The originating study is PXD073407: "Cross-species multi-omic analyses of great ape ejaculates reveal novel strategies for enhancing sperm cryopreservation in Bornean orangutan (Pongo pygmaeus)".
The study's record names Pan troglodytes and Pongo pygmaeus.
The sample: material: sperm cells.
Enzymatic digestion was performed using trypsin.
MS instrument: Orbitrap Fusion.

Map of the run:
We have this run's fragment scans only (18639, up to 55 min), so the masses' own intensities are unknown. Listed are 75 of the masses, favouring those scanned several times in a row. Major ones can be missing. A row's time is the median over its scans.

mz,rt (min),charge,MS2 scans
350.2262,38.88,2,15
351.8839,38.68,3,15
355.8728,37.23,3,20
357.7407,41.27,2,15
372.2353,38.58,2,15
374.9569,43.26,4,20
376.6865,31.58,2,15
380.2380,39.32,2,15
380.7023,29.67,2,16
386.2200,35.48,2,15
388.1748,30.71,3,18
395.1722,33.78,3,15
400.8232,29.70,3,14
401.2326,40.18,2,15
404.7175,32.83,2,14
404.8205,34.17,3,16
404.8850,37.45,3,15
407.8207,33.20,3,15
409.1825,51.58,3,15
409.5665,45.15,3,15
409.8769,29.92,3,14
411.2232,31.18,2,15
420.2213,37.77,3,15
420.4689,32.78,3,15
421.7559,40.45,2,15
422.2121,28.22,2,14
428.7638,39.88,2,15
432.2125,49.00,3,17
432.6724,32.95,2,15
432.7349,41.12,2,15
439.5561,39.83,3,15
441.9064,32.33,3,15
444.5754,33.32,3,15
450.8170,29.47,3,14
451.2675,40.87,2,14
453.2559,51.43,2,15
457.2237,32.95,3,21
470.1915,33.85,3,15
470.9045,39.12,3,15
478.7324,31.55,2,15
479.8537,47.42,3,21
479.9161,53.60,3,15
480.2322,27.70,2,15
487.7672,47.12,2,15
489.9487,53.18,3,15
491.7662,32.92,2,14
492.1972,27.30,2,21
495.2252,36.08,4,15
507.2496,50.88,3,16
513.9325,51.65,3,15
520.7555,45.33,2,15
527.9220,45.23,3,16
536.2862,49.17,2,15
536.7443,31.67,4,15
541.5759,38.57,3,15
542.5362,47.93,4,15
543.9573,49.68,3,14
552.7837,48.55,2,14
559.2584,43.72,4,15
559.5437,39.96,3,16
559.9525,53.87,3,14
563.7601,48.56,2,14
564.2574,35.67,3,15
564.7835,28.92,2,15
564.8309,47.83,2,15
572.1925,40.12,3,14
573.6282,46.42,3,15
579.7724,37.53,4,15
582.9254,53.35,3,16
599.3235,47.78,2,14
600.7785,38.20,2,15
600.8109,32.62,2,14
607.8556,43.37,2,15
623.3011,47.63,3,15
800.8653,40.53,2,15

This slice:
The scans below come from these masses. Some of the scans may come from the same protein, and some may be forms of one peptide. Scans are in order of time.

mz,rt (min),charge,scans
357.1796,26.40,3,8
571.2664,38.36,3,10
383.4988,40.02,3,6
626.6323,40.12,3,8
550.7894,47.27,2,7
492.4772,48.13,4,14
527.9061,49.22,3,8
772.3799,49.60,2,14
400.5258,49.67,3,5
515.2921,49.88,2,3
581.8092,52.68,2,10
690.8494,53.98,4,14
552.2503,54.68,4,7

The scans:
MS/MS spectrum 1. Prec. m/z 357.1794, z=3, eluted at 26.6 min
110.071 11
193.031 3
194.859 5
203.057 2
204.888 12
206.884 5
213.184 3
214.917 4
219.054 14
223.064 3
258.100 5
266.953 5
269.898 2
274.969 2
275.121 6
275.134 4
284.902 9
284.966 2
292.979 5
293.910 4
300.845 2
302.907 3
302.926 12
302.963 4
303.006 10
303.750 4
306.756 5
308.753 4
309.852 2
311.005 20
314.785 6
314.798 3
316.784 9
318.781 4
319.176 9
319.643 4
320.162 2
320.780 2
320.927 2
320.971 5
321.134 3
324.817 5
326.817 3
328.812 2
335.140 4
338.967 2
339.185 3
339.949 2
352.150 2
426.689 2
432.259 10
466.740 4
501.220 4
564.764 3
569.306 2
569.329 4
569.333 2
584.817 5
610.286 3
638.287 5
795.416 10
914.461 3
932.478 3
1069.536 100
Interpretation: HHPEHLSGR
Assignment confidence: 0.95
Protein: Fibronectin (FN1, A0A6D2WFV4)
Matched peaks:
- y3, 319.176
- y4, 432.259
- y5, 569.306
- y7, 795.416
- y8, 932.478
- y8²⁺, 466.740
- b2, 275.121
- b4, 501.220
- b5, 638.287
- b5²⁺, 319.643
- y8-H2O, 914.461
- a5, 610.286
- precursor, 1069.536
- imm. H, 110.071

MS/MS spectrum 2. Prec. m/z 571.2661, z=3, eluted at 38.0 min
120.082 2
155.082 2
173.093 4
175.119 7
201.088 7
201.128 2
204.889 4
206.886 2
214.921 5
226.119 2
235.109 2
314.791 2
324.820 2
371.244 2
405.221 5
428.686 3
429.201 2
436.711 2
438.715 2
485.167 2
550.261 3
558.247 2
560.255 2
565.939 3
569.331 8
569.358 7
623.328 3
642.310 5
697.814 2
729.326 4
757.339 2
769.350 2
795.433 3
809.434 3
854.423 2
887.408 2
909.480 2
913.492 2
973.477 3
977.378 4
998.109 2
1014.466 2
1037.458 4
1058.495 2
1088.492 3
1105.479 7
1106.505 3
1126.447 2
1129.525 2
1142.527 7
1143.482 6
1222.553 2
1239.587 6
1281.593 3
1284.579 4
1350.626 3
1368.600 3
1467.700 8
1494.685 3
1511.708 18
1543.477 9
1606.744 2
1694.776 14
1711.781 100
Interpretation: not identified

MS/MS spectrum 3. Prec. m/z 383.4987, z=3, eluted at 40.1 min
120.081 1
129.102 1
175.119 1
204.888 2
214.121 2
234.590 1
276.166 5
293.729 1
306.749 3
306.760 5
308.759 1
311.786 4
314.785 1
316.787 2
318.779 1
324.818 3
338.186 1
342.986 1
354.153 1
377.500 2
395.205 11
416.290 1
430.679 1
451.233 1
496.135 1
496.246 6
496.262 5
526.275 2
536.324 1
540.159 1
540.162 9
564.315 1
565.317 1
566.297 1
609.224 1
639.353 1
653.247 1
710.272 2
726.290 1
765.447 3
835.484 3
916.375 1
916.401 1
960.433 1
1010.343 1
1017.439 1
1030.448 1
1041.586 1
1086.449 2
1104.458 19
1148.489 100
Interpretation: STTPDITGYR, carrying a calcium ion in place of two protons (+37.947 Da) at an undetermined site
Assignment confidence: 0.40
Protein: Fibronectin (FN1, A0A6D2WFV4), if the peptide is right
Matched peaks:
- y1, 175.119
- y2, 338.186
- y3, 395.205
- y4, 496.246
- b5, 540.162
- b6, 653.247
- precursor-H2O³⁺, 377.500
- precursor, 1148.489

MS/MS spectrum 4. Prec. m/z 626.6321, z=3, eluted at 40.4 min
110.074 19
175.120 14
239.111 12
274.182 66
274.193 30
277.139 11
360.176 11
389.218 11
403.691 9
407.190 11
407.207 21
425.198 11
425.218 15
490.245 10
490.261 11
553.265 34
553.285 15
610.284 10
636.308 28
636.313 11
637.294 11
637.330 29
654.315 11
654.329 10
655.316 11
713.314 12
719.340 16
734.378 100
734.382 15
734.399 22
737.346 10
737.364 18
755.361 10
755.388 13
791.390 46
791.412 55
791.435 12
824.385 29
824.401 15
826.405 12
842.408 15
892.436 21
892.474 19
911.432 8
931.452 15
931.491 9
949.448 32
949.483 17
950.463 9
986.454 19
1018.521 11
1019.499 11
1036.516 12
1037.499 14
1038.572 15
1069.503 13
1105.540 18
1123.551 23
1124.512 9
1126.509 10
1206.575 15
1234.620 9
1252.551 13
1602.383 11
Interpretation: HTSVQTTSSGTGPFTDVR
Assignment confidence: 0.99
Protein: Fibronectin (FN1, A0A6D2WFV4)
Matched peaks:
- y1, 175.120
- y2, 274.182
- y3, 389.218
- y4, 490.261
- y5, 637.330
- y6, 734.382
- y7, 791.412
- y8, 892.436
- y9, 949.483
- y10, 1036.516
- y11, 1123.551
- b2, 239.111
- b4, 425.218
- b5, 553.265
- b5²⁺, 277.139
- b6, 654.315
- b7, 755.361
- b8, 842.408
- b10, 986.454
- y9-H2O, 931.452
- y10-NH3, 1019.499
- y11-H2O, 1105.540
- y12-H2O, 1206.575
- b4-H2O, 407.207
- b6-H2O, 636.308
- b6-NH3, 637.294
- b7-H2O, 737.364
- b8-H2O, 824.385
- b9-H2O, 911.432
- b11-H2O, 1069.503
- b12-H2O, 1126.509
- imm. H, 110.074

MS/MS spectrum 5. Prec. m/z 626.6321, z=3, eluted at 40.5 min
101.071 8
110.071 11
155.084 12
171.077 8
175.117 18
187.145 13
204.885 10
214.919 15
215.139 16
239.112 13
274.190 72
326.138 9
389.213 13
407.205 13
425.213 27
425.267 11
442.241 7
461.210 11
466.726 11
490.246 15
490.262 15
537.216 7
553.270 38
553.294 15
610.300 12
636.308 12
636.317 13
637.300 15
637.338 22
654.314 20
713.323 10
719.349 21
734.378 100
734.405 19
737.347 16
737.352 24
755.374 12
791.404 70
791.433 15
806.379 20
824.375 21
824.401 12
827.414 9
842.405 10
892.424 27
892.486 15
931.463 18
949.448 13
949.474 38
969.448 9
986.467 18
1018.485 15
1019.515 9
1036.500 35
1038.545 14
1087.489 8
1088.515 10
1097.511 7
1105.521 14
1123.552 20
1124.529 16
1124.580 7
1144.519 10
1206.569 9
The same precursor as scan 4 and at about the same time. Shared peaks include scan 4's y3, y4, y5, y6, y7, y9, y10 and y11.
Interpretation: HTSVQTTSSGTGPFTDVR
Assignment confidence: 0.99
Protein: Fibronectin (FN1, A0A6D2WFV4)
Matched peaks:
- y1, 175.117
- y2, 274.190
- y3, 389.213
- y4, 490.262
- y5, 637.338
- y6, 734.378
- y7, 791.404
- y9, 949.474
- y10, 1036.500
- y11, 1123.552
- b2, 239.112
- b4, 425.213
- b5, 553.270
- b6, 654.314
- b7, 755.374
- b8, 842.405
- b10, 986.467
- b11, 1087.489
- b12, 1144.519
- y9-H2O, 931.463
- y9-NH3²⁺, 466.726
- y10-H2O, 1018.485
- y11-H2O, 1105.521
- y12-H2O, 1206.569
- b4-H2O, 407.205
- b6-H2O, 636.308
- b6-NH3, 637.300
- b7-H2O, 737.352
- b8-H2O, 824.401
- imm. Q, 101.071
- imm. H, 110.071

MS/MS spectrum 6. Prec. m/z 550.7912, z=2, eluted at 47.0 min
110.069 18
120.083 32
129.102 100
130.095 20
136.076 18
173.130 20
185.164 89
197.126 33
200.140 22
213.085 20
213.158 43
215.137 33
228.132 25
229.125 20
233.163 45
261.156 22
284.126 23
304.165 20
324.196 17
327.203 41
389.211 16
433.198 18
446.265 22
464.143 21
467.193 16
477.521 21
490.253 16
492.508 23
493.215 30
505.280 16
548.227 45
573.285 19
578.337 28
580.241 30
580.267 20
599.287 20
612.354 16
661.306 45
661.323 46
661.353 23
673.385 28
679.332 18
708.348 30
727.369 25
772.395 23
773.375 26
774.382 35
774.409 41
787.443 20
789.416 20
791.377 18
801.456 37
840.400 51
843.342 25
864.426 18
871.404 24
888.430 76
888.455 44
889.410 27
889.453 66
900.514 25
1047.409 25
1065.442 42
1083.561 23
Interpretation: VINLIDEER
Assignment confidence: 0.90
Protein: Thioredoxin domain-containing protein 3 (NME8, A0A6D2VTP5)
Matched peaks:
- y2, 304.165
- y3, 433.198
- y4, 548.227
- y5, 661.323
- y6, 774.409
- y7, 888.430
- b2, 213.158
- b3, 327.203
- y7-NH3, 871.404
- a2, 185.164

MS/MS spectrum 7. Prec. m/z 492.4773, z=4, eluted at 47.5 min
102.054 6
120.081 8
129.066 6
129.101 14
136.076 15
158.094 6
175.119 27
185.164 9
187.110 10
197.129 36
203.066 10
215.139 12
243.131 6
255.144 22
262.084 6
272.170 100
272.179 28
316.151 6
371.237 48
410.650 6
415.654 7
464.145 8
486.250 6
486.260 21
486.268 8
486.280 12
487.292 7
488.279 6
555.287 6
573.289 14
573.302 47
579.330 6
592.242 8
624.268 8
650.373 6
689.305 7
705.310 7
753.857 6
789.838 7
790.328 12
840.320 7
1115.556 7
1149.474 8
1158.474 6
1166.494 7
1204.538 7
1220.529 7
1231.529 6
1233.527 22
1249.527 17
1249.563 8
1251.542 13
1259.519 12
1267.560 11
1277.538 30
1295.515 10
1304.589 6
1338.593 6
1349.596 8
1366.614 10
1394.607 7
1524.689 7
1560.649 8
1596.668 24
Interpretation: EESPSLIGQQSTVSDVPR + a calcium ion in place of two protons (+37.947 Da) (site open)
Assignment confidence: 0.40
Protein: Fibronectin (FN1, A0A6D2WFV4), if the peptide is right
Matched peaks:
- y1, 175.119
- y2, 272.170
- y3, 371.237
- y4, 486.268
- y5, 573.302
- b13, 1394.607
- b15, 1596.668
- y1-NH3, 158.094
- y2-NH3, 255.144
- y5-H2O, 555.287
- y9-NH3²⁺, 486.250
- b12-H2O, 1277.538
- a13, 1366.614
- imm. E, 102.054

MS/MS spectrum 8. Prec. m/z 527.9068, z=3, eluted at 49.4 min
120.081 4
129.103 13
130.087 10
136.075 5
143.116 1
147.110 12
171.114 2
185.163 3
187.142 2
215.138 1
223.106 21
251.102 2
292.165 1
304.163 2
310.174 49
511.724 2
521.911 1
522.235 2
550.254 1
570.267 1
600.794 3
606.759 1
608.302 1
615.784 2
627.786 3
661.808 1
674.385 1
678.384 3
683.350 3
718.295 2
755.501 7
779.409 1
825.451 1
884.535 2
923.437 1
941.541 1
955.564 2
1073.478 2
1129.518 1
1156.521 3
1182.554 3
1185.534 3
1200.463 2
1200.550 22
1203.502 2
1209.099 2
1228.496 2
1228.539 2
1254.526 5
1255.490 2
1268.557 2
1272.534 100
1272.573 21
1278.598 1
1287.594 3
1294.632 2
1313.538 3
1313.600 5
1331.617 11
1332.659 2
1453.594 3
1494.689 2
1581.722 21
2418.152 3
Interpretation: SYTITGLQPGTDYK, carrying a potassium ion in place of a proton (+37.956 Da) at an undetermined site
Assignment confidence: 0.25
Protein: Fibronectin (FN1, A0A6D2WFV4), if the peptide is right
Matched peaks:
- y1, 147.110
- y2, 310.174
- y6, 718.295
- y11²⁺, 615.784
- y12, 1331.617
- y13, 1494.689
- b2, 251.102
- b12, 1272.534
- y1-H2O, 129.103
- y1-NH3, 130.087
- y2-H2O, 292.165
- y10-H2O²⁺, 550.254
- y12-H2O, 1313.600
- b12-H2O, 1254.526
- a2, 223.106
- precursor-H2O³⁺, 521.911
- precursor-NH3³⁺, 522.235
- int. TI-CO, 187.142
- int. TI, 215.138
- imm. Y, 136.075

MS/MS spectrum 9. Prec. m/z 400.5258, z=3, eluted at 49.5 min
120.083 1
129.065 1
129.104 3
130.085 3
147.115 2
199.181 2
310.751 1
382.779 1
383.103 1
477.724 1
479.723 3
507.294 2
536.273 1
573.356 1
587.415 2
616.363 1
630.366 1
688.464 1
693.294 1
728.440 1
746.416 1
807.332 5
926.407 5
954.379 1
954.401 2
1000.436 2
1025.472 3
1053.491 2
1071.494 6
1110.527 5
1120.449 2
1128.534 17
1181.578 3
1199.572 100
Interpretation: AGIALNDNFVK + a calcium ion in place of two protons (+37.947 Da) (site open)
Assignment confidence: 0.90
Protein: Glyceraldehyde-3-phosphate dehydrogenase (GAPDHS, H2QG30)
Matched peaks:
- y1, 147.115
- y4, 507.294
- y8²⁺, 479.723
- y9, 1071.494
- y10, 1128.534
- b2, 129.065
- b7, 693.294
- b8, 807.332
- b9, 954.401
- y1-H2O, 129.104
- y1-NH3, 130.085
- y9-H2O, 1053.491
- y10-H2O, 1110.527
- a9, 926.407
- precursor, 1199.572
- imm. F, 120.083

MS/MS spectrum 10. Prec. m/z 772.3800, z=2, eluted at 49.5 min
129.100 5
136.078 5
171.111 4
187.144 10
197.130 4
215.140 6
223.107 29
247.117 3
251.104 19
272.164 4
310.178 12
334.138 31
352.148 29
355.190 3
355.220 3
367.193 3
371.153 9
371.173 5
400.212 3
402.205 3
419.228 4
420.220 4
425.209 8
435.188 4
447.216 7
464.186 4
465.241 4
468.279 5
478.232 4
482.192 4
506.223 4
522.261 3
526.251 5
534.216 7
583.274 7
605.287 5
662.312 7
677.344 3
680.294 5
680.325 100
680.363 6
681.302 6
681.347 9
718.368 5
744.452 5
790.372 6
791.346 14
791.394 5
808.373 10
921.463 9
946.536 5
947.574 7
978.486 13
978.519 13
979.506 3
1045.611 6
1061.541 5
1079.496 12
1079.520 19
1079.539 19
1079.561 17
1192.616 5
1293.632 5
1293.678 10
Interpretation: SYTITGLQPGTDYK
Assignment confidence: 0.99
Protein: Fibronectin (FN1, A0A6D2WFV4)
Matched peaks:
- y2, 310.178
- y3, 425.209
- y4, 526.251
- y5, 583.274
- y6, 680.325
- y7, 808.373
- y8, 921.463
- y9, 978.486
- y10, 1079.539
- y11, 1192.616
- y12, 1293.678
- b2, 251.104
- b3, 352.148
- b4, 465.241
- y6-H2O, 662.312
- y7-H2O, 790.372
- y7-NH3, 791.346
- y10-H2O, 1061.541
- b3-H2O, 334.138
- b4-H2O, 447.216
- b6-H2O, 605.287
- b7-H2O, 718.368
- a2, 223.107
- int. GL, 171.111
- int. TI-CO, 187.144
- int. TI-H2O, 197.130
- int. TI, 215.140
- imm. Y, 136.078

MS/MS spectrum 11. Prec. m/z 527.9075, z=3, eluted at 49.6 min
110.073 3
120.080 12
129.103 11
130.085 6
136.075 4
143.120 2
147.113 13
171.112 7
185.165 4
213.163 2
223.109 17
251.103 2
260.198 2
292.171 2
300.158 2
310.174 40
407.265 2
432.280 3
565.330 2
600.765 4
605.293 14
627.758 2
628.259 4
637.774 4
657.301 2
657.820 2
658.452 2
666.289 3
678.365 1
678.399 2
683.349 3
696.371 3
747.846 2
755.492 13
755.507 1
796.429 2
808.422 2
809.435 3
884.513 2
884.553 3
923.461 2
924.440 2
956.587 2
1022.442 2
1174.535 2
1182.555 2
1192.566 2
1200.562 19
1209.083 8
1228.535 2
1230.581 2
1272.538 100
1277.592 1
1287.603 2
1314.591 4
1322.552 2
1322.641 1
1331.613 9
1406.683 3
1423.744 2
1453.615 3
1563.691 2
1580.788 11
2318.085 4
Interpretation: SYTITGLQPGTDYK, carrying a potassium ion in place of a proton (+37.956 Da) at an undetermined site
Assignment confidence: 0.40
Protein: Fibronectin (FN1, A0A6D2WFV4), if the peptide is right
Matched peaks:
- y1, 147.113
- y2, 310.174
- y11, 1230.581
- y12, 1331.613
- y13²⁺, 747.846
- b2, 251.103
- b12, 1272.538
- y1-H2O, 129.103
- y1-NH3, 130.085
- y12-NH3, 1314.591
- y12-H2O²⁺, 657.301
- b6-H2O, 605.293
- a2, 223.109
- int. GL, 171.112
- imm. Y, 136.075

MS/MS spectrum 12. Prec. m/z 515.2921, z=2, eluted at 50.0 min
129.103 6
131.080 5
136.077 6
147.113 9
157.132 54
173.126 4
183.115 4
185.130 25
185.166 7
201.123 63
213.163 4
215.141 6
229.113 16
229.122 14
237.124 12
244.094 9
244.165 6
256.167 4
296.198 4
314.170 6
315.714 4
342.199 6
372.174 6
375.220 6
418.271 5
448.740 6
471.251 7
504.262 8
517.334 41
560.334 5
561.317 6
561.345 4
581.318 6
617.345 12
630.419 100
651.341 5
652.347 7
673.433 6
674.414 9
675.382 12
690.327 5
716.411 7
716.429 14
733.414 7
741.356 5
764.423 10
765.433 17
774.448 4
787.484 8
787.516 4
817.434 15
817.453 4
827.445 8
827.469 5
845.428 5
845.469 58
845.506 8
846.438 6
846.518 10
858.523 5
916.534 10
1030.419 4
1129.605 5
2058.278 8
Interpretation: ALEVLEEVK
Assignment confidence: 0.99
Protein: Chaperonin containing TCP1 subunit 6B (CCT6B, A0A2I3SLB2)
Matched peaks:
- y1, 147.113
- y3, 375.220
- y4, 504.262
- y5, 617.345
- y6, 716.411
- y7, 845.469
- b2, 185.130
- b3, 314.170
- y1-H2O, 129.103
- y7-H2O, 827.445
- a2, 157.132
- int. LEV, 342.199
- int. LEE, 372.174

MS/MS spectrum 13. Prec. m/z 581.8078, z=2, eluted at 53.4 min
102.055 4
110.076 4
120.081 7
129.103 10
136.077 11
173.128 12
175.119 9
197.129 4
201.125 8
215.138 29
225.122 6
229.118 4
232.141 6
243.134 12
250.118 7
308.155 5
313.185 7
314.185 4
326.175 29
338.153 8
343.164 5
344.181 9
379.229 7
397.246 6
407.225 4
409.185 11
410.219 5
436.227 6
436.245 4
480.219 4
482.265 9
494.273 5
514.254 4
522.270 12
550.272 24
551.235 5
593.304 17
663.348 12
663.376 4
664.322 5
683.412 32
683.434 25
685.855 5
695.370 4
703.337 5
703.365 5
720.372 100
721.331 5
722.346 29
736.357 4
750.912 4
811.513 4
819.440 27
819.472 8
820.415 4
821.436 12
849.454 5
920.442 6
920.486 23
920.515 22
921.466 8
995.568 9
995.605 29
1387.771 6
Interpretation: ELTVGINGFGR
Assignment confidence: 0.99
Protein: Glyceraldehyde-3-phosphate dehydrogenase (GAPDHS, H2QG30)
Matched peaks:
- y1, 175.119
- y2, 232.141
- y4, 436.227
- y5, 550.272
- y6, 663.348
- y7, 720.372
- y8, 819.440
- y8²⁺, 410.219
- y9, 920.486
- b2, 243.134
- b3, 344.181
- y7-NH3, 703.365
- b2-H2O, 225.122
- b3-H2O, 326.175
- b5-H2O, 482.265
- a1, 102.055
- a2, 215.138
- imm. F, 120.081

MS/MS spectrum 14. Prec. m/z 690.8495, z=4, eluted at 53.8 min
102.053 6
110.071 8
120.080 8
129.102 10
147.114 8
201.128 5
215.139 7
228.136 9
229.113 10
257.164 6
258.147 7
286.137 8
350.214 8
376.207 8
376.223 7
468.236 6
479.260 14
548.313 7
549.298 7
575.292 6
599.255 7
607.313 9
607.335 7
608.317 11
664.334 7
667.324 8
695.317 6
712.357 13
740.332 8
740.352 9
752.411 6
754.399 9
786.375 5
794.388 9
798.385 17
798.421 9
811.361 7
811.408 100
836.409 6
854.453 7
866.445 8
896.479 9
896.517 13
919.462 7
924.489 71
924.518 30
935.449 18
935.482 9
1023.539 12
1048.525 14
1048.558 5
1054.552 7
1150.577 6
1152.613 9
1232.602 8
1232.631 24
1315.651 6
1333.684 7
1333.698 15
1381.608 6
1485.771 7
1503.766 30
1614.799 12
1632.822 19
Interpretation: no confident match

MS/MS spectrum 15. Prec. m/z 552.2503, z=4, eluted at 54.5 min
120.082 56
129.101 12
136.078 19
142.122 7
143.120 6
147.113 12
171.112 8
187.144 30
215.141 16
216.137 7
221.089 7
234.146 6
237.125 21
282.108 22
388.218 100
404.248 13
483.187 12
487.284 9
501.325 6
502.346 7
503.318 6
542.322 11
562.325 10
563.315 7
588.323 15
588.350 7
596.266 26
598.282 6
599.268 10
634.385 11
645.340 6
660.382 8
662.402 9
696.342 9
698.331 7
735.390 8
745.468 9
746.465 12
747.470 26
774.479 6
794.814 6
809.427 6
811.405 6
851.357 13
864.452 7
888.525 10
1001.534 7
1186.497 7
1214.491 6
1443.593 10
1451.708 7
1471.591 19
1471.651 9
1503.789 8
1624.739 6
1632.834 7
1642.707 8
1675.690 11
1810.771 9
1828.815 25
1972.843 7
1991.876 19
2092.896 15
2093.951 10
Interpretation: ITYGETGGNSPVQEFTVPGSK with a calcium ion in place of two protons (+37.947 Da) (unlocalised)
Assignment confidence: 0.90
Protein: Fibronectin (FN1, A0A6D2WFV4)
Matched peaks:
- y1, 147.113
- y2, 234.146
- y4, 388.218
- y5, 487.284
- y7, 735.390
- y8, 864.452
- y18, 1828.815
- y19, 1991.876
- y20, 2092.896
- b2, 215.141
- b12, 1214.491
- b14, 1471.591
- b19, 1972.843
- y1-H2O, 129.101
- y2-H2O, 216.137
- y18-H2O, 1810.771
- a2, 187.144
- a12, 1186.497
- imm. F, 120.082
- imm. Y, 136.078

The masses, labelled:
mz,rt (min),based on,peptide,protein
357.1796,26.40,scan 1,HHPEHLSGR,FN1
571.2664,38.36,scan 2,unassigned,-
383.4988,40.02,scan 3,STTPDITGYR with a calcium ion in place of two protons (+37.947 Da); the site is not settled (only a guess),"FN1, if the peptide is right"
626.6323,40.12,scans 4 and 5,HTSVQTTSSGTGPFTDVR,FN1
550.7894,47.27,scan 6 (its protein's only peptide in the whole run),VINLIDEER,NME8 (rests on one peptide)
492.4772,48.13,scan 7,EESPSLIGQQSTVSDVPR + a calcium ion in place of two protons (+37.947 Da) (site open) (only a guess),"FN1, if the peptide is right"
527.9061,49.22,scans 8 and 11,"SYTITGLQPGTDYK and a potassium ion in place of a proton (+37.956 Da), position not fixed by the fragments (only a guess)","FN1, if the peptide is right"
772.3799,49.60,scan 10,SYTITGLQPGTDYK,FN1
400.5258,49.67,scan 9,"AGIALNDNFVK, carrying a calcium ion in place of two protons (+37.947 Da) at an undetermined site",GAPDHS
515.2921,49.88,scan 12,ALEVLEEVK,CCT6B
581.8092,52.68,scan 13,ELTVGINGFGR,GAPDHS
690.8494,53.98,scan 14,unassigned,-
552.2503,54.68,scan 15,"ITYGETGGNSPVQEFTVPGSK and a calcium ion in place of two protons (+37.947 Da), position not fixed by the fragments",FN1

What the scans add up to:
- Scans 1, 4, 5, 10 and 15: 4 peptides of Fibronectin (FN1, A0A6D2WFV4). These scans cover residues 273-290, 1483-1491, 1571-1591 and 1958-1971 of its 2477 residues. Scans 3, 7, 8 and 11 may belong here too.
- Scans 9 and 13: 2 peptides of Glyceraldehyde-3-phosphate dehydrogenase (GAPDHS, H2QG30). These scans cover residues 75-85 and 371-381 of its 408 residues.